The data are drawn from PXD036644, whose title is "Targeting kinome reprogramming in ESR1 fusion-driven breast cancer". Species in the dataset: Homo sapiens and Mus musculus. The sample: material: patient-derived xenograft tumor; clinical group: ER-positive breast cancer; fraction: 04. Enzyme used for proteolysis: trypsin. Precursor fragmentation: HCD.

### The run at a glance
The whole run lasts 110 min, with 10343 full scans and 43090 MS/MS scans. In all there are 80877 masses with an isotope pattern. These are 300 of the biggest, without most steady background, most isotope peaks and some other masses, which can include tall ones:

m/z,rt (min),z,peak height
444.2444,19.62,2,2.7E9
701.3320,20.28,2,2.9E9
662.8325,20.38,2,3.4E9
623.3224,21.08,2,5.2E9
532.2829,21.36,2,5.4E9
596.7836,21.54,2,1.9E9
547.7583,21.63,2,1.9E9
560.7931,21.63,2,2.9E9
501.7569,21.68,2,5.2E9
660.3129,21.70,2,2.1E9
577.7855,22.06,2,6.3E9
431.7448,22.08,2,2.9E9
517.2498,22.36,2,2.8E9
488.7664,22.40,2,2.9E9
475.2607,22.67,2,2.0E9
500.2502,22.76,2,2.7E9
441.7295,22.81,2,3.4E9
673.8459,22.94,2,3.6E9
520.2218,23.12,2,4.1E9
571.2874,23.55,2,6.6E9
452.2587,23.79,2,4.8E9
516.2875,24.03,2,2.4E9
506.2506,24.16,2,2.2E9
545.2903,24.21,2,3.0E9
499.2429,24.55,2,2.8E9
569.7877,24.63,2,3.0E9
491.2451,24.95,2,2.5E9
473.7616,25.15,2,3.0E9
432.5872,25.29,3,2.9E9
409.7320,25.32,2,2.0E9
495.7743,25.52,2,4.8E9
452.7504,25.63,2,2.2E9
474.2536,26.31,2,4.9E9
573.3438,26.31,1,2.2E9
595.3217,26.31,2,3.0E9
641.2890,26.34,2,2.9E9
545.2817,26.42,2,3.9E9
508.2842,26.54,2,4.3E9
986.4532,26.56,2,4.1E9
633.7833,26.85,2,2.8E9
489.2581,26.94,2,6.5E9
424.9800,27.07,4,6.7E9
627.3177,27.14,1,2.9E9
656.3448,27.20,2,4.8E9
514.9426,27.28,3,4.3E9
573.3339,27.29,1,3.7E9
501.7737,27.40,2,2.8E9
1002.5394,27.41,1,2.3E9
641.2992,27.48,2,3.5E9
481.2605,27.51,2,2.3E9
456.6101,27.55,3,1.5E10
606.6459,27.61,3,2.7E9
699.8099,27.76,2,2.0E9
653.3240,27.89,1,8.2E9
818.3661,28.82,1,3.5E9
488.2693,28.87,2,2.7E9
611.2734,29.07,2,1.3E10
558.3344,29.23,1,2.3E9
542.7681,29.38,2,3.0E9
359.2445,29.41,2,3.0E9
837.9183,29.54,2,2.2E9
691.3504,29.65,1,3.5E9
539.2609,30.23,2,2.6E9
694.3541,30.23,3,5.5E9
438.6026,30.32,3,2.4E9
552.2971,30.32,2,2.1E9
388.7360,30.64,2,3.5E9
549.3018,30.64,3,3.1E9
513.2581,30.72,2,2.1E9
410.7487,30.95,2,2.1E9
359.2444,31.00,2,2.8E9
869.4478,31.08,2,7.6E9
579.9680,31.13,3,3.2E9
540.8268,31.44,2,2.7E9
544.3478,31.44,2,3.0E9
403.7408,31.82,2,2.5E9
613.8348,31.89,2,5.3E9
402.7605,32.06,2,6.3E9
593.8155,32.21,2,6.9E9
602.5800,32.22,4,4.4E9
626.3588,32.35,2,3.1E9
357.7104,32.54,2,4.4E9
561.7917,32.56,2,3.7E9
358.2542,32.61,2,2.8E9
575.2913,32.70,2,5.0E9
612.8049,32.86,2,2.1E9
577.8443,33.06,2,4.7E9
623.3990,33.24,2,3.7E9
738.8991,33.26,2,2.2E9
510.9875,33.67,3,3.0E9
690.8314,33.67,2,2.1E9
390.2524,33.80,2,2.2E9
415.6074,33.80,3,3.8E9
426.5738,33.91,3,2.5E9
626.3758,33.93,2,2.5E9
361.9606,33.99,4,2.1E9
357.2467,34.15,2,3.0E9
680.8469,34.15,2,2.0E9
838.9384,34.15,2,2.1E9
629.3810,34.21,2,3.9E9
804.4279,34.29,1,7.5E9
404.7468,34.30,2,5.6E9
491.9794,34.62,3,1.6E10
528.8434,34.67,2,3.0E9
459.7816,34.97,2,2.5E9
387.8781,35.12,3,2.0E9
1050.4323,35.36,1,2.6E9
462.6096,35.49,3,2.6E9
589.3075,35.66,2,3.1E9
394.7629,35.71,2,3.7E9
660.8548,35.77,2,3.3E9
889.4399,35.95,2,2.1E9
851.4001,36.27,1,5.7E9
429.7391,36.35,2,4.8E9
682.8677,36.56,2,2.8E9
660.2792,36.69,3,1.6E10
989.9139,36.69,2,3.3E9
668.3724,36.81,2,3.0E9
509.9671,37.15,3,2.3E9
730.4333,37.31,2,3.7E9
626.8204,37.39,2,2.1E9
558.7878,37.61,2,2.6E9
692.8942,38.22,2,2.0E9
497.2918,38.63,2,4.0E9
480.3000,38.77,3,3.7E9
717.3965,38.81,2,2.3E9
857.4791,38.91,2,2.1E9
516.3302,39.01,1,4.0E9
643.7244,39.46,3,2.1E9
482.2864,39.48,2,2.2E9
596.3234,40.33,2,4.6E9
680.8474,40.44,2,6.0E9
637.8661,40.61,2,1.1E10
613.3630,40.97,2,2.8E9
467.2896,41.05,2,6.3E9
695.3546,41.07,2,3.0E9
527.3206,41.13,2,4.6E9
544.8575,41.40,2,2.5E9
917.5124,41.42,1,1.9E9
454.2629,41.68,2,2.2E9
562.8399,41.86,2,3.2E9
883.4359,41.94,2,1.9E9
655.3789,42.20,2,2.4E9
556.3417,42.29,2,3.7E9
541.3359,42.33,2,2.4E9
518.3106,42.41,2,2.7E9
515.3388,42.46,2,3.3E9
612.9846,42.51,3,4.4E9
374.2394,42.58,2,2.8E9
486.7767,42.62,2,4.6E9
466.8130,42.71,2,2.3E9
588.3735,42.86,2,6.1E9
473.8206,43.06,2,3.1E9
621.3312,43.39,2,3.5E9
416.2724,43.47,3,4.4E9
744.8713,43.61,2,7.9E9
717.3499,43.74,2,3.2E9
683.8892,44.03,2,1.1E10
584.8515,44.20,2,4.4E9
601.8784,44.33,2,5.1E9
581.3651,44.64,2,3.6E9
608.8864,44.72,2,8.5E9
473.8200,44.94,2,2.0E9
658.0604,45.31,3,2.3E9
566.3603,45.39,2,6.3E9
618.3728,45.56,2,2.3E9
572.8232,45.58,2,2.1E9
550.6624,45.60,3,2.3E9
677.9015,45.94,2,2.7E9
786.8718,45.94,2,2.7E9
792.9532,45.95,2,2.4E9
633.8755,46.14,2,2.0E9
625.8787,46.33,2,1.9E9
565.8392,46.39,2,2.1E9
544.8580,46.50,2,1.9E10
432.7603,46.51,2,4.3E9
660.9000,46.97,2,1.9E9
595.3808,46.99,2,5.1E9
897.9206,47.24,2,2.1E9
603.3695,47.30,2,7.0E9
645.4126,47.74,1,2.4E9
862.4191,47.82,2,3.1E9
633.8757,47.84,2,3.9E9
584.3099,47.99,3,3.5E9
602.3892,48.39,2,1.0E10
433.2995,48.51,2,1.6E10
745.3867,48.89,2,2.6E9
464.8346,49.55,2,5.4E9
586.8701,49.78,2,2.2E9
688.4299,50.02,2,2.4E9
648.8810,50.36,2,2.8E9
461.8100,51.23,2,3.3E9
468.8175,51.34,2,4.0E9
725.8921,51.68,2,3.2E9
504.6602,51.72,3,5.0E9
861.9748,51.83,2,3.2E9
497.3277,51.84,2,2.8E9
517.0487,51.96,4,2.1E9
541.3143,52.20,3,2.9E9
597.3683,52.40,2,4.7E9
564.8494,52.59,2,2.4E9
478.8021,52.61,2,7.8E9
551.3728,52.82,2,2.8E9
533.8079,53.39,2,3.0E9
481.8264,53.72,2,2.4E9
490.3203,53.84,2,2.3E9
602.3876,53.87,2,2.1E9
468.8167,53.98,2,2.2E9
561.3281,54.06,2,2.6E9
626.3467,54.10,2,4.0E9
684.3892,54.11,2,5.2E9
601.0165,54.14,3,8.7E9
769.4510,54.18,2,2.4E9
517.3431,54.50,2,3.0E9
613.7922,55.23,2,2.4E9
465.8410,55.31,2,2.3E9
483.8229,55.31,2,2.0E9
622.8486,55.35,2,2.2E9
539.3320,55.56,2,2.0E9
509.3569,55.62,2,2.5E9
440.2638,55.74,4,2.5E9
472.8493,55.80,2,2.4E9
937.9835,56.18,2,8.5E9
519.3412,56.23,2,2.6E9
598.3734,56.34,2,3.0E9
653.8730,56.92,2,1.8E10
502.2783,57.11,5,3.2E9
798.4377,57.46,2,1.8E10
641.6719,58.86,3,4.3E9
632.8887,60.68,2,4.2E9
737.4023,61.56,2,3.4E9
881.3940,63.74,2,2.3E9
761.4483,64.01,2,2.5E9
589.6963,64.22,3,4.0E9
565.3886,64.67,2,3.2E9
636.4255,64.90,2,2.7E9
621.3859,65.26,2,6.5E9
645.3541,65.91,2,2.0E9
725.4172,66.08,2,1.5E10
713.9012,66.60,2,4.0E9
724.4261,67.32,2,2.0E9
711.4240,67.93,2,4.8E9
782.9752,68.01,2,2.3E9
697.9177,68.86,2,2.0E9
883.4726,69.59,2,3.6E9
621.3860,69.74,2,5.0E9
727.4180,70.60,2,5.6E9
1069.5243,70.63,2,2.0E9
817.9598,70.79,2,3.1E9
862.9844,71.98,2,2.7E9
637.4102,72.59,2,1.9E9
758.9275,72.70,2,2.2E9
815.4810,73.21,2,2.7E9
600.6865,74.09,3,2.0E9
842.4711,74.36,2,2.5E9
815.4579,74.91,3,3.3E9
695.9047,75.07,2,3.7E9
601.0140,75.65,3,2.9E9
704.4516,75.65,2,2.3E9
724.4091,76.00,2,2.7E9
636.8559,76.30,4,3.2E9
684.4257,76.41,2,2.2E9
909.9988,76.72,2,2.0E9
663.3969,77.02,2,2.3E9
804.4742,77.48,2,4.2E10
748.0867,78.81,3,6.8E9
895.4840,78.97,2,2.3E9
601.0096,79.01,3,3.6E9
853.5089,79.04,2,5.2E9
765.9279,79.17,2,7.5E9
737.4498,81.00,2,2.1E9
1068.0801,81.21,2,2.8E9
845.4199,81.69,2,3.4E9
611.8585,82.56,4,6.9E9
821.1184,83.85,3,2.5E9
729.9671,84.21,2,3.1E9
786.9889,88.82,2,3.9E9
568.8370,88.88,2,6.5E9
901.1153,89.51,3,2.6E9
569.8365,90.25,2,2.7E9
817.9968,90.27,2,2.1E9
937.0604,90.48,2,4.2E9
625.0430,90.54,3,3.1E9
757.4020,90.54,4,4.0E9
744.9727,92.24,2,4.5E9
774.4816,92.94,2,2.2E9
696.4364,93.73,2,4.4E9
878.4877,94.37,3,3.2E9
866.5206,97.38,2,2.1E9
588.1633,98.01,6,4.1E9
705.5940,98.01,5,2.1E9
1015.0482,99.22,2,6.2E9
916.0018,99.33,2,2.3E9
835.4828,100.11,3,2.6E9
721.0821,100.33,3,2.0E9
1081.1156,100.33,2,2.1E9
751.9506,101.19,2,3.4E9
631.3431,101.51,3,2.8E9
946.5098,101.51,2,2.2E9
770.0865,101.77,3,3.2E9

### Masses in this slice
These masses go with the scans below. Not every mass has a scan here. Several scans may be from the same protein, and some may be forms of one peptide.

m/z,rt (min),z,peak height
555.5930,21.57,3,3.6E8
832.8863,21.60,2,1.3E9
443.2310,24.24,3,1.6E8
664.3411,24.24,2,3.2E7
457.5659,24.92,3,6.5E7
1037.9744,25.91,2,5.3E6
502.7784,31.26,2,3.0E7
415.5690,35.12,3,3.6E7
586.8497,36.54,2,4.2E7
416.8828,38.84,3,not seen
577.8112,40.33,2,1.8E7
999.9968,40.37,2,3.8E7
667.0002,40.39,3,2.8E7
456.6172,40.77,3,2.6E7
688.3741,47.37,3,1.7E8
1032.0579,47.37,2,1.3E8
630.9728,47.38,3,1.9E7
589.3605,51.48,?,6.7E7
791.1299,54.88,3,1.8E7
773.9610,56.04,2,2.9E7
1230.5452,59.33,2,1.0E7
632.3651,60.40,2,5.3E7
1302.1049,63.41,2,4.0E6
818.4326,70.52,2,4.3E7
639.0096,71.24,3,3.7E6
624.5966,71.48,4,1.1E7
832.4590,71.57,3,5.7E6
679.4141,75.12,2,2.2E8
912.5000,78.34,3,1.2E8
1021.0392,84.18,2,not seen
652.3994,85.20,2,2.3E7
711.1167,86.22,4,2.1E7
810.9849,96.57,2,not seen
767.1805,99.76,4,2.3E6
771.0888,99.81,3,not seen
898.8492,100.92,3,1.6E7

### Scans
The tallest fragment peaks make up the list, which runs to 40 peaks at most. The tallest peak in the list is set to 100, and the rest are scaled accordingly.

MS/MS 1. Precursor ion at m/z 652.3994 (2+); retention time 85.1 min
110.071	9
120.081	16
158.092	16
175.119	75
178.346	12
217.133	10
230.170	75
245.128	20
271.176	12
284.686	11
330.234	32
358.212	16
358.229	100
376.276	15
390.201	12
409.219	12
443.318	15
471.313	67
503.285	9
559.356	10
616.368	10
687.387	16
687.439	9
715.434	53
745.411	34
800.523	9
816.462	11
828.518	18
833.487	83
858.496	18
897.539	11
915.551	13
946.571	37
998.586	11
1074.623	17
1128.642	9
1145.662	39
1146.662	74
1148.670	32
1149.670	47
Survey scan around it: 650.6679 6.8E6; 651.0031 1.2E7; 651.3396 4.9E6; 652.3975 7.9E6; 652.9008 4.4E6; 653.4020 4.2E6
Peak identities:
y1 +R 175.12
y7 833.49
y8 +L 946.57
b1 +[+229.1629]-Q 358.23
b2 +L 471.31
b4 +PF 715.43
b5 +L 828.52
b6 +S 915.55
y1-NH3 158.09
y2-NH3 271.18
y7-NH3 816.46
b6-H2O 897.54
b7-H2O 998.59
a1 330.23
a2 443.32
a4 687.44
a5 800.52
int PF-CO 217.13
int PF 245.13
int LPF 358.21
Imm-F 120.08
tag ion 230.17
Candidates:
* [+229.1629]-QLPFLSTLR, probability 0.99
Source protein: Spermatogenesis-associated protein 20 (SPATA20, Q8TB22, Homo sapiens)

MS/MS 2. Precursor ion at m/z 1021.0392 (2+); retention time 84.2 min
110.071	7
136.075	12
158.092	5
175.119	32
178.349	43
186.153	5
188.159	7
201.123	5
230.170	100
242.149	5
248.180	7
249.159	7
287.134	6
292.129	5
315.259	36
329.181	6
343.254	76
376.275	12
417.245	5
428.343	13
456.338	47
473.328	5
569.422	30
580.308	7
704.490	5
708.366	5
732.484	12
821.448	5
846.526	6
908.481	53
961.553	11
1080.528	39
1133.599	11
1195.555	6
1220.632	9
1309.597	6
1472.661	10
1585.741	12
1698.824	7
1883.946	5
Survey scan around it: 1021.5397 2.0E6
Peak identities:
y1 +R 175.12
y3 +IE 417.25
y4 +Y 580.31
y5 +Q 708.37
y6 +L 821.45
y7 +S 908.48
y9 +GD 1080.53
y10 +D 1195.56
y11 +N 1309.60
y12 +Y 1472.66
y13 +L 1585.74
y14 +I 1698.82
b1 +[+229.1629]-L 343.25
b2 +I 456.34
b3 +L 569.42
b4 +Y 732.48
b5 +N 846.53
b6 +D 961.55
b8 +GD 1133.60
b9 +S 1220.63
y1-NH3 158.09
y2-NH3 287.13
a1 315.26
a2 428.34
a4 704.49
int SL 201.12
int LQ 242.15
int QY 292.13
int SLQ 329.18
Imm-Y 136.08
tag ion 230.17
Candidates:
* [+229.1629]-LILYNDGDSLQYIER, probability 0.99
Source protein: Serine/threonine-protein kinase PLK1 (PLK1, P53350, Homo sapiens)

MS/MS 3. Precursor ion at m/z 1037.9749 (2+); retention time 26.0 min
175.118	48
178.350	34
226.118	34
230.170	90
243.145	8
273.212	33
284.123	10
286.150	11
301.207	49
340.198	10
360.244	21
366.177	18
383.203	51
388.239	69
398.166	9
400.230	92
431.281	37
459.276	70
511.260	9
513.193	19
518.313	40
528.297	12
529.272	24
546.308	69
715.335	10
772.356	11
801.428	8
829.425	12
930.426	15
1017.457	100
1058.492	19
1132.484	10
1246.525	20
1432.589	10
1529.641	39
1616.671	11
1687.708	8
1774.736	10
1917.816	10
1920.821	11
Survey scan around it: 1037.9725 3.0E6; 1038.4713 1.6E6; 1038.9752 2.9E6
Peak identities:
y1 +R 175.12
y3 +PQ 400.23
y4 +E 529.27
y6 +GE 715.34
y7 +G 772.36
y9 +GT 930.43
y10 +S 1017.46
y11 +D 1132.48
y12 +N 1246.53
y14 +GE 1432.59
y15 +P 1529.64
y16 +S 1616.67
y17 +A 1687.71
y18 +S 1774.74
b1 +[+229.1629]-A 301.21
b2 +S 388.24
b3 +A 459.28
b4 +S 546.31
b7 +PGE 829.43
b9 +ND 1058.49
y2-NH3 286.15
y3-NH3 383.20
y4-H2O 511.26
b4-H2O 528.30
a1 273.21
a2 360.24
a3 431.28
a4 518.31
a7 801.43
int PQ 226.12
int PGE 284.12
int PGEN 398.17
int PGEND 513.19
tag ion 230.17
Candidates:
* [+229.1629]-ASASPGENDSGTGGEEPQR, probability 0.99
Source protein: Zinc finger homeobox protein 3 (Zfhx3, Q61329, Mus musculus)

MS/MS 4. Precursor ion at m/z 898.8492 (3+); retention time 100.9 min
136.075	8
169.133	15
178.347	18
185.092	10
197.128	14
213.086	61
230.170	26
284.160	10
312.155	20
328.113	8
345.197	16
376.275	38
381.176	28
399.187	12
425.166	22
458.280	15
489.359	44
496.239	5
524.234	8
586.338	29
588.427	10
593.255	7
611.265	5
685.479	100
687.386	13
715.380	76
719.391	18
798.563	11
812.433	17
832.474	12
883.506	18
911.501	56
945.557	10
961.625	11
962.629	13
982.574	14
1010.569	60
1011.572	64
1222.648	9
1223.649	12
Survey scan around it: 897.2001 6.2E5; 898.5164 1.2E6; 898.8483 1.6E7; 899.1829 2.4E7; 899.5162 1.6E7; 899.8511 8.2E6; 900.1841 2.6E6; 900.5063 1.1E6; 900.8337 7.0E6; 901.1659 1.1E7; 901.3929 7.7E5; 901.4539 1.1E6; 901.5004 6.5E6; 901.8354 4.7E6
Peak identities:
y1 +K[+229.1629] 376.28
y2 +L 489.36
y3 +V 588.43
y4 +P 685.48
y5 +L 798.56
y6 +Y 961.63
b1 +[+229.1629]-D 345.20
b2 +L 458.28
b3 +Q 586.34
b4 +E 715.38
b5 +P 812.43
b6 +V 911.50
b7 +V 1010.57
b9 +PD 1222.65
a4 687.39
a6 883.51
a7 982.57
int PV-CO 169.13
int PD-CO 185.09
int PV 197.13
int PD 213.09
int VPD 312.16
int DPD 328.11
int PDVS 399.19
int PDPD 425.17
int PDPDV 524.23
int PDPDVS 611.27
Imm-Y 136.08
tag ion 230.17
b7 13C 1011.57
b9 13C 1223.65
Candidates:
* [+229.1629]-DLQEPVVPDPDVSIYLPVLK[+229.1629], probability 0.99
Source protein: Checkpoint protein HUS1 (HUS1, O60921, Homo sapiens)

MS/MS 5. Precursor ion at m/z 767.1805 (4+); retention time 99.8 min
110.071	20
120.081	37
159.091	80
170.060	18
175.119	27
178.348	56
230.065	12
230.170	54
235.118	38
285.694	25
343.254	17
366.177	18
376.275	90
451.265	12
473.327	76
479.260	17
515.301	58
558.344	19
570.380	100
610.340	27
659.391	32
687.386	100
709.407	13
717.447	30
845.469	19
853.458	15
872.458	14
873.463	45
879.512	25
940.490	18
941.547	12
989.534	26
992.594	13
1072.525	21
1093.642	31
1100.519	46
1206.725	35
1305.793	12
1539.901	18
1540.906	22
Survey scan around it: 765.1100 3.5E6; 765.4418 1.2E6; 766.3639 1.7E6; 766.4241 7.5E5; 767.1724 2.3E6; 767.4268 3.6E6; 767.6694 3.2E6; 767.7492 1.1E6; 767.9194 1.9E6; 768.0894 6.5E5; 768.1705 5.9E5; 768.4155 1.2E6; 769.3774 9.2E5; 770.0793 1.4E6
Peak identities:
y1 +R 175.12
y5 610.34
y6 +V 709.41
y8 +GL 879.51
y9 +L 992.59
y10 +T 1093.64
y11 +I 1206.73
y12 +V 1305.79
y14 +PH 1539.90
b1 +[+229.1629]-I 343.25
b4 +ASG 558.34
b5 +E 687.39
b6 +W 873.46
a3 473.33
a5 659.39
a6 845.47
int PH 235.12
int HVIT 451.27
Imm-H 110.07
Imm-W 159.09
tag ion 230.17
y14 13C 1540.91
Candidates:
* [+229.1629]-IASGEWPTQLDVPHVITLGLVGLQHR, probability 0.99
Source protein: Amidophosphoribosyltransferase (PPAT, Q06203, Homo sapiens)

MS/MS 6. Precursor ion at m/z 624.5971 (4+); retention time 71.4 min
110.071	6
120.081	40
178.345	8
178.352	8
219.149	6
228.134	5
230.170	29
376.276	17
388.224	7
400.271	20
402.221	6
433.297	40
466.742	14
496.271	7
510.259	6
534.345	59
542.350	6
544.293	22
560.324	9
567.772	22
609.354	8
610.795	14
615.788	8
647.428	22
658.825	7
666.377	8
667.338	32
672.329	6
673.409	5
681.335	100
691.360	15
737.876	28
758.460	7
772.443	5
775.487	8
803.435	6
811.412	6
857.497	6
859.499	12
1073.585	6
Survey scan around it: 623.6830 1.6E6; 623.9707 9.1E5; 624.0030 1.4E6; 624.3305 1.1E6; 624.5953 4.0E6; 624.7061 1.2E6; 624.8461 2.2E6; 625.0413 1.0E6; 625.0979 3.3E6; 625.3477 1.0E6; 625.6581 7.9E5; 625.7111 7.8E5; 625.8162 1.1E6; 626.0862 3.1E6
Peak identities:
y1 +K[+229.1629] 376.28
y2 +G 433.30
y3 +T 534.35
y4 +I 647.43
y5 +Q 775.49
b2 +[+229.1629]-EH 496.27
b3 +L 609.35
b4 +G 666.38
b5 +H 803.44
b5++ 402.22
b6++ +E 466.74
b7++ +S 510.26
b8++ +D 567.77
b10++ +NL 681.34
b11++ +L 737.88
b12++ +F 811.41
y5-NH3 758.46
b9-H2O++ 615.79
b10-H2O++ 672.33
int NL 228.13
Imm-H 110.07
Imm-F 120.08
tag ion 230.17
Candidates:
* [+229.1629]-EHLGHESDNLLFVQITGK[+229.1629], probability 0.99
Source protein: Anamorsin (CIAPIN1, Q6FI81, Homo sapiens)

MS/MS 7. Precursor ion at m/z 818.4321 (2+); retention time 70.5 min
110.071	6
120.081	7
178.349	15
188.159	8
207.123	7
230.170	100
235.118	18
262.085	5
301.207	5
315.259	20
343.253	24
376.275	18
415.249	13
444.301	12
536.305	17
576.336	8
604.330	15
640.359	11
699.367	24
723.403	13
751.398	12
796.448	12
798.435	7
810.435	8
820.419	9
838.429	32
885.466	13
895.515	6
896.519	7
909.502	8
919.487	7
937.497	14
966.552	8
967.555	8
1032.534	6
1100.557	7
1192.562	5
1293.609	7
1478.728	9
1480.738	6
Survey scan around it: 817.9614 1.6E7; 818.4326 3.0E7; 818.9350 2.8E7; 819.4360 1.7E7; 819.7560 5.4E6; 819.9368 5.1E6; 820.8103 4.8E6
Peak identities:
y1 +K[+229.1629] 376.28
y2 +C[+57.0215] 536.31
y3 +Y 699.37
y4 +V 798.44
y5 +S 885.47
y6 +F 1032.53
y7 +C[+57.0215] 1192.56
y8 +T 1293.61
b1 +[+229.1629]-L 343.25
b2 +T 444.30
b3 +C[+57.0215] 604.33
b4 +F 751.40
b5 +S 838.43
b6 +V 937.50
b7 +Y 1100.56
b5-H2O 820.42
b6-H2O 919.49
a1 315.26
a3 576.34
a4 723.40
a5 810.44
a6 909.50
int TC[+57.0215] 262.09
Imm-F 120.08
tag ion 230.17
Candidates:
* [+229.1629]-LTC[+57.0215]FSVYC[+57.0215]K[+229.1629], probability 0.99
Source protein: DNA (cytosine-5)-methyltransferase 1 (DNMT1, P26358, Homo sapiens)

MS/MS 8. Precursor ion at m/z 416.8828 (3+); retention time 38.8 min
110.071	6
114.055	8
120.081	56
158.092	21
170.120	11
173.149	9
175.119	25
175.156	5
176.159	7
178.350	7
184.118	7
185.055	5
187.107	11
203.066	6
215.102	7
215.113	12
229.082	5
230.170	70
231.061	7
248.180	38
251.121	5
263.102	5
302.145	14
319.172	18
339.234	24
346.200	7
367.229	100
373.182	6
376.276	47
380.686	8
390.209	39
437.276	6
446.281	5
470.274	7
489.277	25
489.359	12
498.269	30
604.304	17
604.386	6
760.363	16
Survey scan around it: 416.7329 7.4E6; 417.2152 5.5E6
Peak identities:
y1 +R 175.12
y3 +SG 319.17
y4 +A 390.21
y5 +V 489.28
y6 +D 604.30
b1 +[+229.1629]-H 367.23
b1++ 184.12
b2 +M 498.27
b4 +FD 760.36
b4++ 380.69
y1-NH3 158.09
y2-NH3 215.11
y3-NH3 302.15
y4-NH3 373.18
a1 339.23
a2 470.27
int DV-CO 187.11
int DV 215.10
int FD 263.10
Imm-H 110.07
Imm-F 120.08
tag ion 230.17
Candidates:
* [+229.1629]-HMFDVASGR, probability 0.99
Source protein: Spermatogenesis-associated protein 20 (SPATA20, Q8TB22, Homo sapiens)

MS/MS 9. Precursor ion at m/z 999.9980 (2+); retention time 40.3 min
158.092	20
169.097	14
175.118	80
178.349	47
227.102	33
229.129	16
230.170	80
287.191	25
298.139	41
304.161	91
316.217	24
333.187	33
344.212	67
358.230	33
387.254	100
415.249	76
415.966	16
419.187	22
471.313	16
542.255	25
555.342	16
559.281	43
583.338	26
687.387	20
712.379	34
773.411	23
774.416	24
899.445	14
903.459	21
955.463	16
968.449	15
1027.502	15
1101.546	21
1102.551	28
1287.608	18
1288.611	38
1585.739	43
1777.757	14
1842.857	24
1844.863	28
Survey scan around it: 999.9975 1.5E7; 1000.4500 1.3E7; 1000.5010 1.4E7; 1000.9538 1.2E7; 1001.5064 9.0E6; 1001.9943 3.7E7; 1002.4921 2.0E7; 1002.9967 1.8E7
Peak identities:
y1 +R 175.12
y3 +AS 333.19
y5 +PE 559.28
y7 +TL 773.41
y11 1101.55
y13 +GE 1287.61
b1 +[+229.1629]-G 287.19
b2 +G 344.21
b3 +A 415.25
b5 +PA 583.34
b6 +E 712.38
b9 +GEG 955.46
y1-NH3 158.09
y5-NH3 542.26
y10-NH3 1027.50
a2 316.22
a3 387.25
a5 555.34
int AP 169.10
int PE 227.10
int PAE 298.14
tag ion 230.17
y11 13C 1102.55
Candidates:
* [+229.1629]-GGAPAEGEGAAETLPEASR, probability 0.99
Source protein: DNA (cytosine-5)-methyltransferase 3A (DNMT3A, Q9Y6K1, Homo sapiens)

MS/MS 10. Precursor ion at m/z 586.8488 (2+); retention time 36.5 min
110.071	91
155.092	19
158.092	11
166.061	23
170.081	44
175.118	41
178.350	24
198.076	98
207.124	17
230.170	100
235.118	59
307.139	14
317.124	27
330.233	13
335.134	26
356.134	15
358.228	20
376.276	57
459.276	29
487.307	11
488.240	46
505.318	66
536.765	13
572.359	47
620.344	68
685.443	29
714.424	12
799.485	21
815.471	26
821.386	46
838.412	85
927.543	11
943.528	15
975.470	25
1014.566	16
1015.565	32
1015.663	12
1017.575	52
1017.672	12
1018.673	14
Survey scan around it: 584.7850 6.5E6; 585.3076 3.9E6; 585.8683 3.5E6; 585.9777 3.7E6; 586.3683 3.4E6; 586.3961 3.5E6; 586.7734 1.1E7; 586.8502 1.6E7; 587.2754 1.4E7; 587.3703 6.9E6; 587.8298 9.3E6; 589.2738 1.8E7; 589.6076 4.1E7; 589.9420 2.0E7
Peak identities:
y1 +R 175.12
y6 714.42
y7 +T 815.47
b1 +[+229.1629]-Q 358.23
b2 +T 459.28
b3 +L 572.36
b4 +L 685.44
b5 +N 799.49
b6 +Q 927.54
y1-NH3 158.09
a1 330.23
tag ion 230.17
Candidates:
* [+229.1629]-QTLLNQAR, probability 0.99
Source protein: PWWP domain-containing DNA repair factor 3A (PWWP3A, Q2TAK8, Homo sapiens)

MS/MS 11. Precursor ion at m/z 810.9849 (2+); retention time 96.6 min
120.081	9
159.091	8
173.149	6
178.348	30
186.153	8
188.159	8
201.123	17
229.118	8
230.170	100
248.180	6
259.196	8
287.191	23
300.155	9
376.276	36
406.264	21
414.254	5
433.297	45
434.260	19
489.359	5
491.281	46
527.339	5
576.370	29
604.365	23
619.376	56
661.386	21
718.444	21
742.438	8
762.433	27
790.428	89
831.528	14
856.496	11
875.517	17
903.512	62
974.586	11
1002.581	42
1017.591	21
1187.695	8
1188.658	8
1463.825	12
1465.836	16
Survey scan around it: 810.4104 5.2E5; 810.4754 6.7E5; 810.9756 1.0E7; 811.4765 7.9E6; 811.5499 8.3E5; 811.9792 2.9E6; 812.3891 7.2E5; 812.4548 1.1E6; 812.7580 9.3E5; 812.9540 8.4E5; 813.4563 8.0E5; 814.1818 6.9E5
Peak identities:
y1 +K[+229.1629] 376.28
y2 +G 433.30
y3 +W 619.38
y4 +V 718.44
y5 +L 831.53
y7 +GE 1017.59
y9 +GI 1187.70
b1 +[+229.1629]-G 287.19
b2 +F 434.26
b3 +G 491.28
b4 +I 604.37
b5 +G 661.39
b6 +E 790.43
b7 +L 903.51
b8 +V 1002.58
b9 +W 1188.66
a1 259.20
a2 406.26
a4 576.37
a6 762.43
a7 875.52
a8 974.59
int IGE 300.16
Imm-F 120.08
Imm-W 159.09
tag ion 230.17
Candidates:
* [+229.1629]-GFGIGELVWGK[+229.1629], probability 0.90
Source protein: DNA (cytosine-5)-methyltransferase 3A (DNMT3A, Q9Y6K1, Homo sapiens)

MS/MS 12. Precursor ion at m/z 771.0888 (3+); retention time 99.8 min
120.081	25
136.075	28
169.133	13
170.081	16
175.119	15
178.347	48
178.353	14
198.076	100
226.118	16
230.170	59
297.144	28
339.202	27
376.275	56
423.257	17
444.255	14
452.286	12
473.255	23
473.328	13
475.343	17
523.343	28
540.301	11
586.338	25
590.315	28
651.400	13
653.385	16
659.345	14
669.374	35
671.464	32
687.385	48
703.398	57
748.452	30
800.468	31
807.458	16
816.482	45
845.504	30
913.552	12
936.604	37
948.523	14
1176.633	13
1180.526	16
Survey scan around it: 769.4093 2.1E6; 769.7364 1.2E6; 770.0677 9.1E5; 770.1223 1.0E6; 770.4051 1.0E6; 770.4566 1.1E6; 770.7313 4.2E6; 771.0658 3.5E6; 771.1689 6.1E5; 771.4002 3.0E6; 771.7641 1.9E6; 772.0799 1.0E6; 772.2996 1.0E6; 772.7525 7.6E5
Peak identities:
y1 +K[+229.1629] 376.28
y2 +F 523.34
y3 +Q 651.40
y4 +P 748.45
y5 +P 845.50
y5++ 423.26
b3 +[+229.1629]-C[+57.0215]TV 590.32
b4 +L 703.40
b5 +L 816.48
Imm-F 120.08
Imm-Y 136.08
tag ion 230.17
Candidates:
* [+229.1629]-C[+57.0215]TVLLMLDYQPPQFK[+229.1629], probability 0.99
Source protein: SWI/SNF-related matrix-associated actin-dependent regulator of chromatin subfamily D member 1 (SMARCD1, Q96GM5, Homo sapiens)

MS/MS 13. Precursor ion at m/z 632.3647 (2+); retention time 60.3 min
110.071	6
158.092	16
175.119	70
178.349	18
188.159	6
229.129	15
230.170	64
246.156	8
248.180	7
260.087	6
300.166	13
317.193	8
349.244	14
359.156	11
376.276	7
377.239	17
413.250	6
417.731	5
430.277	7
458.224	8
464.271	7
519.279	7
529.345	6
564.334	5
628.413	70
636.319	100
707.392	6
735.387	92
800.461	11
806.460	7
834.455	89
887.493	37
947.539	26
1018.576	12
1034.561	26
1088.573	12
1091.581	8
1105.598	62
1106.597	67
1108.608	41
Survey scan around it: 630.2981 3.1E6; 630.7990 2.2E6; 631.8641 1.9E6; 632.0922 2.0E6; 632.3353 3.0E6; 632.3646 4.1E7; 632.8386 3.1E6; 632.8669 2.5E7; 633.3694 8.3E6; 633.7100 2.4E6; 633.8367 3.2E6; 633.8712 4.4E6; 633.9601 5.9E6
Peak identities:
y1 +R 175.12
y2 +A 246.16
y3 +A 317.19
y4 +L 430.28
y5 +V 529.35
y6 +V 628.41
y8 +GD 800.46
y9 +S 887.49
b1 +[+229.1629]-F 377.24
b2 +S 464.27
b4 +GD 636.32
b5 +V 735.39
b6 +V 834.46
b7 +L 947.54
b8 +A 1018.58
y1-NH3 158.09
y2-NH3 229.13
y3-NH3 300.17
y4-NH3 413.25
a1 349.24
a5 707.39
a6 806.46
int SGD 260.09
int SGDV 359.16
tag ion 230.17
Candidates:
* [+229.1629]-FSGDVVLAAR, probability 0.99
Source protein: Carbonyl reductase [NADPH] 1 (Cbr1, P48758, Mus musculus)

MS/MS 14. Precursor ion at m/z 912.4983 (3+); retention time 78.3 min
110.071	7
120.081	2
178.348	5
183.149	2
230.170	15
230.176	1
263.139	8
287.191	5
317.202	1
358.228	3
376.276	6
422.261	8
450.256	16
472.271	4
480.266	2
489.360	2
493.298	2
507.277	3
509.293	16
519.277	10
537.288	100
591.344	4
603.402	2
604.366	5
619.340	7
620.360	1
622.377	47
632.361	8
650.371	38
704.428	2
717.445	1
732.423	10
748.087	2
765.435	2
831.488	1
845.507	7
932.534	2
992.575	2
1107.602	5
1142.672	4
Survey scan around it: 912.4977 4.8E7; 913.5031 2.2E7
Peak identities:
y1 +K[+229.1629] 376.28
y2 +I 489.36
y3 +N 603.40
y4 +N 717.45
y5 +N 831.49
y6 +T 932.53
y8 +PL 1142.67
b1 +[+229.1629]-Q 358.23
b2 +N 472.27
b3 +F 619.34
b4 +L 732.42
b5 +L 845.51
b6 +F 992.58
b7 +D 1107.60
a3 591.34
a4 704.43
Imm-H 110.07
Imm-F 120.08
tag ion 230.17
Candidates:
* [+229.1629]-QNFLLFDM[+15.9949]TTHPLTNNNIK[+229.1629], probability 0.80
* [+229.1629]-QNFLLFDMTTH[+15.9949]PLTNNNIK[+229.1629], probability 0.10
Source protein: Golgi phosphoprotein 3 (GOLPH3, Q9H4A6, Homo sapiens)

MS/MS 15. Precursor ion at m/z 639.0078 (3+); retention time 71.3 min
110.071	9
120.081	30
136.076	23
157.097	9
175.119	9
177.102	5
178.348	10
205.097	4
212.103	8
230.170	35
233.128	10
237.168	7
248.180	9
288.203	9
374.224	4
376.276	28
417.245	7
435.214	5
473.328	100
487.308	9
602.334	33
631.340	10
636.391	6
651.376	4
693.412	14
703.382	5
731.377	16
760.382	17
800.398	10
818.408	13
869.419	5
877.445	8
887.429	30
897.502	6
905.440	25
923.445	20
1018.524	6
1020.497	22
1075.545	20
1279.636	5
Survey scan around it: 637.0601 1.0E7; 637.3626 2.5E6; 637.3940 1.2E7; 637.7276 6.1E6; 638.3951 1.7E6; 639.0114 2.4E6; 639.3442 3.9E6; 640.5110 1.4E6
Peak identities:
y1 +K[+229.1629] 376.28
y2 +P 473.33
y2++ 237.17
y3 +Y 636.39
y4 +G 693.41
y6 +GF 897.50
b2 +[+229.1629]-GS 374.22
b3 +L 487.31
b4 +D 602.33
b5 +E 731.38
b6 +S 818.41
b7 +S 905.44
b8 +L 1018.52
b9 +G 1075.55
b11 +FG 1279.64
b6-H2O 800.40
b7-H2O 887.43
a5 703.38
a7 877.45
int GF-CO 177.10
int GF 205.10
Imm-F 120.08
Imm-Y 136.08
tag ion 230.17
Candidates:
* [+229.1629]-GSLDESSLGFGYPK[+229.1629], probability 0.99
Source protein: TNF receptor-associated factor 4 (TRAF4, Q9BUZ4, Homo sapiens)

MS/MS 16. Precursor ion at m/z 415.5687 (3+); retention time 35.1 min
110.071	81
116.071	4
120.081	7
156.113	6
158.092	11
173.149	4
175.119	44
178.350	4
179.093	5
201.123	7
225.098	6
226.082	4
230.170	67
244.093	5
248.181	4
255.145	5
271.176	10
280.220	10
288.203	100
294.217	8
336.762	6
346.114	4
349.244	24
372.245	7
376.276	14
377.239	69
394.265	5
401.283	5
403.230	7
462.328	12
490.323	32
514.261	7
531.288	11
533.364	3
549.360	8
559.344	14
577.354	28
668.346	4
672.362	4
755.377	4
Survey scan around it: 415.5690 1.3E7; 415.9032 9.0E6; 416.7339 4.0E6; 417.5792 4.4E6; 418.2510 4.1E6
Peak identities:
y1 +R 175.12
y2 +I 288.20
y3 +D 403.23
y4 +Q 531.29
y5 +H 668.35
y6 +S 755.38
b1 +[+229.1629]-F 377.24
b2 +I 490.32
b3 +S 577.35
y1-NH3 158.09
y2-NH3 271.18
y4-NH3 514.26
b3-H2O 559.34
a1 349.24
a2 462.33
a3 549.36
int IS 201.12
int SH 225.10
int QD 244.09
Imm-H 110.07
Imm-F 120.08
tag ion 230.17
Candidates:
* [+229.1629]-FISHQDIR, probability 0.99
Source protein: TNF receptor-associated factor 4 (TRAF4, Q9BUZ4, Homo sapiens)

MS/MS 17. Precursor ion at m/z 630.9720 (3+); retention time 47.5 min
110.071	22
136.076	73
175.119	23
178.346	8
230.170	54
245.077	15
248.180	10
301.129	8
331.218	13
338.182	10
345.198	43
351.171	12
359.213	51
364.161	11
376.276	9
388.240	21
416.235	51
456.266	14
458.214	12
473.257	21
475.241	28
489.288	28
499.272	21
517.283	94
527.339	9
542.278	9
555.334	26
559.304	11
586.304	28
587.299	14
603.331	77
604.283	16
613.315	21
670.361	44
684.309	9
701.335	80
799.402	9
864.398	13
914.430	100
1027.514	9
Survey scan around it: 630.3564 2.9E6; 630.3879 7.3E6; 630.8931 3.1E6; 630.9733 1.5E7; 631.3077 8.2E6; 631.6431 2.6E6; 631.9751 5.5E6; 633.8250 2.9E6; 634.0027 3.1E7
Peak identities:
y1 +R 175.12
y2 +Y 338.18
y3 +H 475.24
y4 +E 604.28
y5 +P 701.34
y5++ 351.17
y6 +Y 864.40
b1 +[+229.1629]-E 359.21
b2 +P 456.27
b3 +V 555.33
b4 +D 670.36
b5 +E 799.40
b6 +D 914.43
b7 +L 1027.51
y3-NH3 458.21
y5-NH3 684.31
a1 331.22
a3 527.34
int DE 245.08
int HY 301.13
int PEH 364.16
Imm-H 110.07
Imm-Y 136.08
tag ion 230.17
Candidates:
* [+229.1629]-EPVDEDLYPEHYR, probability 0.99
Source protein: DNA (cytosine-5)-methyltransferase 1 (DNMT1, P26358, Homo sapiens)

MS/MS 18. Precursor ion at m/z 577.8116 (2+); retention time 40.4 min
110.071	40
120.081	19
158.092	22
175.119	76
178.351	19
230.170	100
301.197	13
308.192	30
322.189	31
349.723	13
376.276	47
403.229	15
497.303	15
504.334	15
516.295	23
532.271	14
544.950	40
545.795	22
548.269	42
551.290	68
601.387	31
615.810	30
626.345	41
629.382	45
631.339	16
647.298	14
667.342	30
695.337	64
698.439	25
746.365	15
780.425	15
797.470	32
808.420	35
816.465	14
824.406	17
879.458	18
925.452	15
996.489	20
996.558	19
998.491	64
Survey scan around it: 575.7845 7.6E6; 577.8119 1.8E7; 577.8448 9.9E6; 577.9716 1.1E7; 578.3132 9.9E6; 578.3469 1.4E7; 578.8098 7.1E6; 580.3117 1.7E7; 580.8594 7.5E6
Peak identities:
y1 +R 175.12
y7 824.41
b3 +[+229.1629]-TGC[+57.0215] 548.27
b4 +F 695.34
b5 +I 808.42
b6 +A 879.46
y1-NH3 158.09
a4 667.34
a5 780.43
Imm-F 120.08
tag ion 230.17
Candidates:
* [+229.1629]-TGC[+57.0215]FIATR, probability 0.99
Source protein: Tyrosine-protein phosphatase non-receptor type 7 (PTPN7, P35236, Homo sapiens)

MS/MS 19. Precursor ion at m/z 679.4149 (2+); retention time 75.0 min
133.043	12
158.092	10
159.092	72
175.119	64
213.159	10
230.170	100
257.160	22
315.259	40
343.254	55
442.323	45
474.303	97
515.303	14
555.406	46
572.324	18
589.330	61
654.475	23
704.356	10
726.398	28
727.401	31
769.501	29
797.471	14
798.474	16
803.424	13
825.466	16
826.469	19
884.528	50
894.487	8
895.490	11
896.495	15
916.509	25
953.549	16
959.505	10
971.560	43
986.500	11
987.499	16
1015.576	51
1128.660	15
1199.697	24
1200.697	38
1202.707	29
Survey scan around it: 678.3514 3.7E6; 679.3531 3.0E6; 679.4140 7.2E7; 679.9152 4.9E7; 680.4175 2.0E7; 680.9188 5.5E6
Peak identities:
y1 +R 175.12
y4 +SIV 474.30
y5 +D 589.33
y6 +D 704.36
y7 +V 803.42
y8 +L 916.51
y9 +V 1015.58
b1 +[+229.1629]-I 343.25
b2 +V 442.32
b3 +L 555.41
b4 +V 654.48
b5 +D 769.50
b6 +D 884.53
b7 +S 971.56
y1-NH3 158.09
y2-NH3 257.16
b7-H2O 953.55
a1 315.26
int VL 213.16
tag ion 230.17
Candidates:
* [+229.1629]-IVLVDDSIVR, probability 0.99
Source protein: Amidophosphoribosyltransferase (PPAT, Q06203, Homo sapiens)

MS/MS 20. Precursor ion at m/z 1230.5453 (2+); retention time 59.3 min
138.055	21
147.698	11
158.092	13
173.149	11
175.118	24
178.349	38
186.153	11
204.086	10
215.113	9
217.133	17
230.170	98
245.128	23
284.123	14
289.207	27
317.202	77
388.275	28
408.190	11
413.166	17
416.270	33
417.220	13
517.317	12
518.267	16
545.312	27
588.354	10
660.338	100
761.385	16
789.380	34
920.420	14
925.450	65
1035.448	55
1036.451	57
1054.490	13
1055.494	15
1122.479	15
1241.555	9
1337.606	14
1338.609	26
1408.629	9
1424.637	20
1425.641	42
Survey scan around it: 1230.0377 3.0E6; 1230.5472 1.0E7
Peak identities: no ion series assigned
Candidates: unidentified

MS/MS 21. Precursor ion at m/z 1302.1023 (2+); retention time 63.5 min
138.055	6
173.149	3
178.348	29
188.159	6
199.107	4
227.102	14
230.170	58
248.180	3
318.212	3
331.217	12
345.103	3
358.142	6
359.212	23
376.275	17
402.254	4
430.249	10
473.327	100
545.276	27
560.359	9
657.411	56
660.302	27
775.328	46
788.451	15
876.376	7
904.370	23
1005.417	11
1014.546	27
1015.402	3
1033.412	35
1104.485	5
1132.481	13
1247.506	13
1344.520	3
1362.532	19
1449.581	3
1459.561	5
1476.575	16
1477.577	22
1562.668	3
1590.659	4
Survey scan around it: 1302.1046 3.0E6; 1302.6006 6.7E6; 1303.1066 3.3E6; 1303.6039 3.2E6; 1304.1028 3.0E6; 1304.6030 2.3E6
Peak identities:
y1 +K[+229.1629] 376.28
y2 +P 473.33
y3 +S 560.36
y4 +P 657.41
y5 +M 788.45
y7 +PE 1014.55
b1 +[+229.1629]-E 359.21
b2 +A 430.25
b3 +D 545.28
b4 +D 660.30
b5 +D 775.33
b6 +E 904.37
b7 +E 1033.41
b8 +V 1132.48
b9 +D 1247.51
b10 +D 1362.53
b11 +N 1476.58
b7-H2O 1015.40
b10-H2O 1344.52
b11-NH3 1459.56
a1 331.22
a2 402.25
a6 876.38
a7 1005.42
a8 1104.49
int PE-CO 199.11
int PE 227.10
int DDN 345.10
int PEM 358.14
tag ion 230.17
b11 13C 1477.58
Candidates:
* [+229.1629]-EADDDEEVDDNIPEMPSPK[+229.1629], probability 0.99
Source protein: DNA (cytosine-5)-methyltransferase 1 (DNMT1, P26358, Homo sapiens)

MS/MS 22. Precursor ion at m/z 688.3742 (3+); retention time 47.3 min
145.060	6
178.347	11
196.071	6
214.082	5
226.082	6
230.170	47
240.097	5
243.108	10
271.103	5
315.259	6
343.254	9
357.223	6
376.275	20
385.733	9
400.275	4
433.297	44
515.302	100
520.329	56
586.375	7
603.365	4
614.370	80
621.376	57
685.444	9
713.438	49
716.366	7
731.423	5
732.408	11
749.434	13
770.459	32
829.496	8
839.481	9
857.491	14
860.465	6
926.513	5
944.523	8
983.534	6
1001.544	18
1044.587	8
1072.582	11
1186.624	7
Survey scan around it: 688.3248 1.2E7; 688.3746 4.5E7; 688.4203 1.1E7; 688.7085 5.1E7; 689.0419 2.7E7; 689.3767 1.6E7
Peak identities:
y1 +K[+229.1629] 376.28
y2 +G 433.30
y3 +S 520.33
y4 +T 621.38
y5 +Q 749.43
b1 +[+229.1629]-I 343.25
b2 +G 400.28
b3 +D 515.30
b4 +V 614.37
b5 +V 713.44
b6 +G 770.46
b7 +S 857.49
b8 +S 944.52
b9 +G 1001.54
b10 +A 1072.58
b11 +N 1186.62
y4-H2O 603.37
y5-H2O 731.42
y5-NH3 732.41
y6-NH3 860.47
y13-H2O++ 716.37
b7-H2O 839.48
b8-H2O 926.51
b9-H2O 983.53
a1 315.26
a4 586.38
a5 685.44
a7 829.50
a10 1044.59
int GS 145.06
int NQ 243.11
tag ion 230.17
Candidates:
* [+229.1629]-IGDVVGSSGANQQTSGK[+229.1629], probability 0.99
Source protein: Phospholipase A-2-activating protein (PLAA, Q9Y263, Homo sapiens)

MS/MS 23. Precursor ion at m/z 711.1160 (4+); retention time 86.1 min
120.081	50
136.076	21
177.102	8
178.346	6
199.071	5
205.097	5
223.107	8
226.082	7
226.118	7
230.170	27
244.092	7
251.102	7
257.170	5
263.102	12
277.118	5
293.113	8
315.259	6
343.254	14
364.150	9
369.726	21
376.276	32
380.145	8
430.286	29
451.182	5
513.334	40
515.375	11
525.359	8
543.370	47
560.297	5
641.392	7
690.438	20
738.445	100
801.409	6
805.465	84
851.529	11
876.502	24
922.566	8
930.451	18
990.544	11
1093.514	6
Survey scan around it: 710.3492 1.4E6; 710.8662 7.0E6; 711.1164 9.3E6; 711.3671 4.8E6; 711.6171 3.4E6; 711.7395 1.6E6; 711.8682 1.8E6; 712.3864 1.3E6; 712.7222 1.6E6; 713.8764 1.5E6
Peak identities:
y1 +K[+229.1629] 376.28
y2 +H 513.33
y2++ 257.17
y3 +Q 641.39
y4 +P 738.45
y4++ 369.73
y5 +L 851.53
y6 +A 922.57
b1 +[+229.1629]-L 343.25
b2 +S 430.29
b3 +I 543.37
b4 +F 690.44
b5 +D 805.47
b6 +A 876.50
b7 +N 990.54
b3-H2O 525.36
a1 315.26
a3 515.38
int GF-CO 177.10
int GF 205.10
int SY-CO 223.11
int NE-H2O 226.08
int PQ 226.12
int NE 244.09
int SY 251.10
int FD 263.10
int FE 277.12
int YE 293.11
int FES 364.15
int ESY 380.15
int SYEA 451.18
Imm-F 120.08
Imm-Y 136.08
tag ion 230.17
Candidates:
* [+229.1629]-LSIFDANESGFESYEALPQHK[+229.1629] at M+1, probability 0.99
Source protein: DNA (cytosine-5)-methyltransferase 1 (DNMT1, P26358, Homo sapiens)

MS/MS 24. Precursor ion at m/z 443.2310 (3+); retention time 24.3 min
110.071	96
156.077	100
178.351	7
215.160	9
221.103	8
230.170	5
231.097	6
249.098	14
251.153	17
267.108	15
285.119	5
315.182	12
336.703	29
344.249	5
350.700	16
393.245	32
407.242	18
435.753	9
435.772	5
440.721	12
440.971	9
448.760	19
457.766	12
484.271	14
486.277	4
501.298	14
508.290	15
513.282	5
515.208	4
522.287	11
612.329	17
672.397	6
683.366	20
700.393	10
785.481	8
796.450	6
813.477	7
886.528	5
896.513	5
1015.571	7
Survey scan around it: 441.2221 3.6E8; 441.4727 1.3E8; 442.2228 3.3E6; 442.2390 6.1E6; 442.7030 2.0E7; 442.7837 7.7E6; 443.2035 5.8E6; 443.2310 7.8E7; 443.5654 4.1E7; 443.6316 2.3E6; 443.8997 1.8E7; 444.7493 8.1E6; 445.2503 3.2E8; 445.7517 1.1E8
Peak identities:
y1 +H 156.08
y2 +E 285.12
y4 +TE 515.21
b2 +[+229.1629]-RD 501.30
b2++ 251.15
b3++ +Q 315.18
b4 +A 700.39
b4++ 350.70
b5 +L 813.48
b5++ 407.24
b6++ +T 457.77
b7++ +E 522.29
y2-H2O 267.11
b2-NH3 484.27
b3-NH3 612.33
b4-NH3 683.37
b5-NH3 796.45
b6-H2O 896.51
b6-H2O++ 448.76
b7-H2O++ 513.28
a4 672.40
a5 785.48
int TE 231.10
Imm-H 110.07
tag ion 230.17
Candidates:
* [+229.1629]-RDQALTEEH, probability 0.99
Source protein: Alpha-actinin-1 (ACTN1, P12814, Homo sapiens)

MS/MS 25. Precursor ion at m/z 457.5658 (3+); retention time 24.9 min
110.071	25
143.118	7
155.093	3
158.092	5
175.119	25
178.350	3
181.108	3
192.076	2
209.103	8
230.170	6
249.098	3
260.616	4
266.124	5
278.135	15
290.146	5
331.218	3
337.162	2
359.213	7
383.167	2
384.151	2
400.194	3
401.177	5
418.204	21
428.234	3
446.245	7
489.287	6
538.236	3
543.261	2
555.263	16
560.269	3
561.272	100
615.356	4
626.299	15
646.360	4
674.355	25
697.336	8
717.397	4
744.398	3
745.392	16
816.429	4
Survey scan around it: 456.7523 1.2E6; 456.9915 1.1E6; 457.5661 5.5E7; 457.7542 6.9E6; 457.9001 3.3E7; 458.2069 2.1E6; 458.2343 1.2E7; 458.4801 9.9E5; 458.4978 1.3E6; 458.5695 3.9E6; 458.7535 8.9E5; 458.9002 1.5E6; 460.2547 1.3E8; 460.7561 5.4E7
Peak identities:
y1 +R 175.12
y2 +D 290.15
y3 +Q 418.20
y4 +H 555.26
y4++ 278.14
y5 +A 626.30
y6 +A 697.34
b1 +[+229.1629]-E 359.21
b2 +S 446.25
b3 +D 561.27
b4 +L 674.36
b5 +A 745.39
b6 +A 816.43
y1-NH3 158.09
y3-H2O 400.19
y3-NH3 401.18
y4-NH3 538.24
b2-H2O 428.23
b3-H2O 543.26
a1 331.22
a4 646.36
a5 717.40
int AH-CO 181.11
int AH 209.10
int HQ 266.12
int AHQ 337.16
Imm-H 110.07
tag ion 230.17
Candidates:
* [+229.1629]-ESDLAAHQDR, probability 0.99
Source protein: Alpha-actinin-1 (ACTN1, P12814, Homo sapiens) (or a close relative)

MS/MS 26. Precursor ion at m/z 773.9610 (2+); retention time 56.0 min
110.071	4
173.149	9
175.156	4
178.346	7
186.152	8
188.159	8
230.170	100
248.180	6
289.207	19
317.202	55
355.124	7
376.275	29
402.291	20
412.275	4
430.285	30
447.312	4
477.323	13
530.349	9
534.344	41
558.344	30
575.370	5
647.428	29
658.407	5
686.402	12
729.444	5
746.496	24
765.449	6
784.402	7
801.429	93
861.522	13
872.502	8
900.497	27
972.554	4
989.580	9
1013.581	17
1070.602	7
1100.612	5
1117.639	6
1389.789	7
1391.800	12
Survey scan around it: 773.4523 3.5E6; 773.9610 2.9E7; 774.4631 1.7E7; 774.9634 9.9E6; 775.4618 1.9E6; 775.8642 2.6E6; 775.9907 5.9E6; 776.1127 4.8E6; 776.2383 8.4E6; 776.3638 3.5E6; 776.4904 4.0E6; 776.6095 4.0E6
Peak identities:
y1 +K[+229.1629] 376.28
y2 +T 477.32
y3 +G 534.34
y4 +L 647.43
y5 +V 746.50
y6 +D 861.52
y7 +Q 989.58
y8 +Q 1117.64
b1 +[+229.1629]-S 317.20
b2 +I 430.29
b3 +Q 558.34
b4 +Q 686.40
b5 +D 801.43
b6 +V 900.50
b7 +L 1013.58
b8 +G 1070.60
y7-NH3 972.55
y8-NH3 1100.61
b2-H2O 412.28
b5-NH3 784.40
a1 289.21
a2 402.29
a3 530.35
a4 658.41
a6 872.50
precursor-NH3++ 765.45
tag ion 230.17
Candidates:
* [+229.1629]-SIQQDVLGTK[+229.1629], probability 0.99
Source protein: PWWP domain-containing DNA repair factor 3A (PWWP3A, Q2TAK8, Homo sapiens)

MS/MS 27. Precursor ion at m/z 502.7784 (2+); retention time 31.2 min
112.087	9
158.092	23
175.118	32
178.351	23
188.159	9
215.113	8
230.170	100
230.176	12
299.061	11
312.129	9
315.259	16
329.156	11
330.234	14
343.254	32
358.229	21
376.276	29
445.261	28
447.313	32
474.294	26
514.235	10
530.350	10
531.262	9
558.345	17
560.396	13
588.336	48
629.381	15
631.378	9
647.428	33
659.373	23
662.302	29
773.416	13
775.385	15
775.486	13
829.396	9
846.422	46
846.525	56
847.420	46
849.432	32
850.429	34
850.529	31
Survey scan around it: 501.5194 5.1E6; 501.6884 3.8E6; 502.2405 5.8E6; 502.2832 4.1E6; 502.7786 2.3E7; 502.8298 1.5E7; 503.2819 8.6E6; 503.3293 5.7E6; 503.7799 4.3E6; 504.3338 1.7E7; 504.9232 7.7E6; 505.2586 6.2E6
Peak identities:
y1 +R 175.12
y5 531.26
y6 +M 662.30
b1 +[+229.1629]-L 343.25
b2 +M 474.29
b3 +N 588.34
b4 +A 659.37
b5 +N 773.42
y1-NH3 158.09
y2-NH3 215.11
y3-NH3 329.16
y5-NH3 514.24
a1 315.26
a4 631.38
Imm-R-NH3 112.09
tag ion 230.17
Candidates:
* [+229.1629]-LMNANGR, probability 0.99
Source protein: Peptidyl-tRNA hydrolase (PTRH1, Q86Y79, Homo sapiens)

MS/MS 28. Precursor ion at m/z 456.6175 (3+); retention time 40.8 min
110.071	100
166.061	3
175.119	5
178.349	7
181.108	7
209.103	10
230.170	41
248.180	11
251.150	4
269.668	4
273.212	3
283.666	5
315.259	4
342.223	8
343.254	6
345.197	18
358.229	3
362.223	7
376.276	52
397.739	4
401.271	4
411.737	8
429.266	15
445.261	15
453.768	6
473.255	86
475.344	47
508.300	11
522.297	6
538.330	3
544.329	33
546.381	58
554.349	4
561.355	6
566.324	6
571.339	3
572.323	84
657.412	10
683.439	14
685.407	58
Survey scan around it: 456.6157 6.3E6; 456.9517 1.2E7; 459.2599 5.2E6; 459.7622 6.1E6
Peak identities:
y1 +K[+229.1629] 376.28
y2 +V 475.34
y3 +A 546.38
y4 +H 683.44
y4++ 342.22
b1 +[+229.1629]-D 345.20
b2 +Q 473.26
b3 +V 572.32
b4 +L 685.41
b5++ +H 411.74
a2 445.26
a3 544.33
a4 657.41
int HA-CO 181.11
int HA 209.10
int LH 251.15
Imm-H 110.07
tag ion 230.17
Candidates:
* [+229.1629]-DQVLHAVK[+229.1629], probability 0.99
Source protein: Rhotekin-2 (RTKN2, Q8IZC4, Homo sapiens)

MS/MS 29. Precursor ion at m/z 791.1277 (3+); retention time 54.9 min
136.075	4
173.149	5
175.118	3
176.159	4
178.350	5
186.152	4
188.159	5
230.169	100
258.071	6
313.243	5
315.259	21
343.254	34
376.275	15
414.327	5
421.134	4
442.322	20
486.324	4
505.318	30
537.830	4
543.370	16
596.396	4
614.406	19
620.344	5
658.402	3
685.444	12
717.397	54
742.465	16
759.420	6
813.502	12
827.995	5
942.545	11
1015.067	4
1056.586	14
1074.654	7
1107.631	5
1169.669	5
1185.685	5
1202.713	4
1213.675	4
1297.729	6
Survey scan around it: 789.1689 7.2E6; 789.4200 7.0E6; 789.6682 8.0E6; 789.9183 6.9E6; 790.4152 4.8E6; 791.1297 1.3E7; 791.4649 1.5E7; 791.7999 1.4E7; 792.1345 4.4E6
Peak identities:
y1 +K[+229.1629] 376.28
y2 +E 505.32
y3 +D 620.34
y4 +P 717.40
y5 +K[+229.1629] 1074.65
y5++ 537.83
y6 +Q 1202.71
y7++ +I 658.40
y15++ 1015.07
b1 +[+229.1629]-I 343.25
b2 +V 442.32
b3 +T 543.37
b4 +A 614.41
b5 +A 685.44
b6 +G 742.47
b7 +A 813.50
b8 +E 942.55
b9 +N 1056.59
b10 +I 1169.67
b11 +Q 1297.73
b12++ +K[+229.1629] 828.00
y6-NH3 1185.69
b4-H2O 596.40
a1 315.26
a2 414.33
int QK[+229.1629] 486.32
tag ion 230.17
Candidates:
* [+229.1629]-IVTAAGAENIQK[+229.1629]PDEK[+229.1629], probability 0.99
Source protein: Sister chromatid cohesion protein PDS5 homolog A (Pds5a, Q6A026, Mus musculus)

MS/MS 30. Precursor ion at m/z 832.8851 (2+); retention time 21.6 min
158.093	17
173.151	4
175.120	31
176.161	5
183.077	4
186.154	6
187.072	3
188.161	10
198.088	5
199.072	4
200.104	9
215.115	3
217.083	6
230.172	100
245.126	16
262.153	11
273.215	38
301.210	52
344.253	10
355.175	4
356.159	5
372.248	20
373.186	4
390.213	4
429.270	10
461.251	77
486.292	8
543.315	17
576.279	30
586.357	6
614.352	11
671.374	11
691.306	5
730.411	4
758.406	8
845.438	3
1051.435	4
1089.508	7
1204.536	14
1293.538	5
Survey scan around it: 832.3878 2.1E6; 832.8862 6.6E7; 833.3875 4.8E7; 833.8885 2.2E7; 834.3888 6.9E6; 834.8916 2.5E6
Peak identities:
y1 +R 175.12
y2 +S 262.15
y3 +Q 390.21
y4 +A 461.25
y5 +D 576.28
y6 +D 691.31
y10 1051.44
y14 1293.54
b1 +[+229.1629]-A 301.21
b2 +A 372.25
b3 +G 429.27
b4 +G 486.29
b5 +G 543.32
b6 +A 614.35
b7 +G 671.37
b8 +S 758.41
b9 +S 845.44
b11 +ED 1089.51
b12 +D 1204.54
y1-NH3 158.09
y2-NH3 245.13
y3-NH3 373.19
a1 273.22
a2 344.25
a6 586.36
a8 730.41
int DA 187.07
int SE-H2O 199.07
int AQ 200.10
int SE 217.08
tag ion 230.17
Candidates:
* [+229.1629]-AAGGGAGSSEDDAQSR, probability 0.99
Source protein: Golgi phosphoprotein 3 (GOLPH3, Q9H4A6, Homo sapiens)

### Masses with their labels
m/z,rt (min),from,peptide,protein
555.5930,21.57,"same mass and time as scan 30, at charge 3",[+229.1629]-AAGGGAGSSEDDAQSR,GOLPH3
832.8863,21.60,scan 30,[+229.1629]-AAGGGAGSSEDDAQSR,GOLPH3
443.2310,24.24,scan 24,[+229.1629]-RDQALTEEH,ACTN1
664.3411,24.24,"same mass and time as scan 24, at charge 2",[+229.1629]-RDQALTEEH,ACTN1
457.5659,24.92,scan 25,[+229.1629]-ESDLAAHQDR,ACTN1 (or a close relative)
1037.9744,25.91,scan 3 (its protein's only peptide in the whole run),[+229.1629]-ASASPGENDSGTGGEEPQR,Zfhx3 (rests on one peptide)
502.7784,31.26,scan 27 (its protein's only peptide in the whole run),[+229.1629]-LMNANGR,PTRH1 (rests on one peptide)
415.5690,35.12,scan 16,[+229.1629]-FISHQDIR,TRAF4
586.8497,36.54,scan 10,[+229.1629]-QTLLNQAR,PWWP3A
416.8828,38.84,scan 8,[+229.1629]-HMFDVASGR,SPATA20
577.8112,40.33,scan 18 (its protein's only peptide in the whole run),[+229.1629]-TGC[+57.0215]FIATR,PTPN7 (rests on one peptide)
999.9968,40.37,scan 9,[+229.1629]-GGAPAEGEGAAETLPEASR,DNMT3A
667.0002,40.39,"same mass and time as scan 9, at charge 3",[+229.1629]-GGAPAEGEGAAETLPEASR,DNMT3A
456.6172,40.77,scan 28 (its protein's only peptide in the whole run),[+229.1629]-DQVLHAVK[+229.1629],RTKN2 (rests on one peptide)
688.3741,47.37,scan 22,[+229.1629]-IGDVVGSSGANQQTSGK[+229.1629],PLAA
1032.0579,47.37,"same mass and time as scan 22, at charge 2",[+229.1629]-IGDVVGSSGANQQTSGK[+229.1629],PLAA
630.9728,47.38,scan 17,[+229.1629]-EPVDEDLYPEHYR,DNMT1
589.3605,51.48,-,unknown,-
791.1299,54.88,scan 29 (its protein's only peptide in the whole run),[+229.1629]-IVTAAGAENIQK[+229.1629]PDEK[+229.1629],Pds5a (rests on one peptide)
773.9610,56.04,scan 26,[+229.1629]-SIQQDVLGTK[+229.1629],PWWP3A
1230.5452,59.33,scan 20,unknown,-
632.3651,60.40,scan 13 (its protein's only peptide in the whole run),[+229.1629]-FSGDVVLAAR,Cbr1 (rests on one peptide)
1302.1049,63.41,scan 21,[+229.1629]-EADDDEEVDDNIPEMPSPK[+229.1629],DNMT1
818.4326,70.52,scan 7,[+229.1629]-LTC[+57.0215]FSVYC[+57.0215]K[+229.1629],DNMT1
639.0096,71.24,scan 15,[+229.1629]-GSLDESSLGFGYPK[+229.1629],TRAF4
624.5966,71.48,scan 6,[+229.1629]-EHLGHESDNLLFVQITGK[+229.1629],CIAPIN1
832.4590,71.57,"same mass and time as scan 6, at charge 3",[+229.1629]-EHLGHESDNLLFVQITGK[+229.1629],CIAPIN1
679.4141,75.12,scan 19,[+229.1629]-IVLVDDSIVR,PPAT
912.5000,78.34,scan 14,[+229.1629]-QNFLLFDM[+15.9949]TTHPLTNNNIK[+229.1629] (site uncertain),GOLPH3
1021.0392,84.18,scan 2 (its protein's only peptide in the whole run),[+229.1629]-LILYNDGDSLQYIER,PLK1 (rests on one peptide)
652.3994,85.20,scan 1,[+229.1629]-QLPFLSTLR,SPATA20
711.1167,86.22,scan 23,[+229.1629]-LSIFDANESGFESYEALPQHK[+229.1629] at M+1,DNMT1
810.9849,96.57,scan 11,[+229.1629]-GFGIGELVWGK[+229.1629],DNMT3A
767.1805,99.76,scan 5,[+229.1629]-IASGEWPTQLDVPHVITLGLVGLQHR,PPAT
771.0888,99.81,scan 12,[+229.1629]-C[+57.0215]TVLLMLDYQPPQFK[+229.1629],SMARCD1
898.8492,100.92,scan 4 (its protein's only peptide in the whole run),[+229.1629]-DLQEPVVPDPDVSIYLPVLK[+229.1629],HUS1 (rests on one peptide)

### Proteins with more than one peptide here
- Scans 1 and 8: 2 peptides of Spermatogenesis-associated protein 20 (SPATA20, Q8TB22, Homo sapiens). These scans cover residues 542-550 and 746-754 of its 786 residues.
- Scans 5 and 19: 2 peptides of Amidophosphoribosyltransferase (PPAT, Q06203, Homo sapiens). These scans cover residues 18-43 and 385-394 of its 517 residues.
- Scans 7, 17, 21 and 23: 4 peptides of DNA (cytosine-5)-methyltransferase 1 (DNMT1, P26358, Homo sapiens). These scans cover residues 386-415, 698-716 and 962-974 of its 1616 residues.
- Scans 9 and 11: 2 peptides of DNA (cytosine-5)-methyltransferase 3A (DNMT3A, Q9Y6K1, Homo sapiens). These scans cover residues 112-130 and 289-299 of its 912 residues.
- Scans 10 and 26: 2 peptides of PWWP domain-containing DNA repair factor 3A (PWWP3A, Q2TAK8, Homo sapiens). These scans cover residues 471-478 and 523-532 of its 710 residues.
- Scans 14 and 30: 2 peptides of Golgi phosphoprotein 3 (GOLPH3, Q9H4A6, Homo sapiens). These scans cover residues 28-43 and 192-210 of its 298 residues.
- Scans 15 and 16: 2 peptides of TNF receptor-associated factor 4 (TRAF4, Q9BUZ4, Homo sapiens). These scans cover residues 425-446 of its 470 residues.
- Scans 24 and 25: 2 peptides of Alpha-actinin-1 (ACTN1, P12814, Homo sapiens). These scans cover residues 441-450 and 614-622 of its 892 residues. 1 of the peptides could also come from a close relative.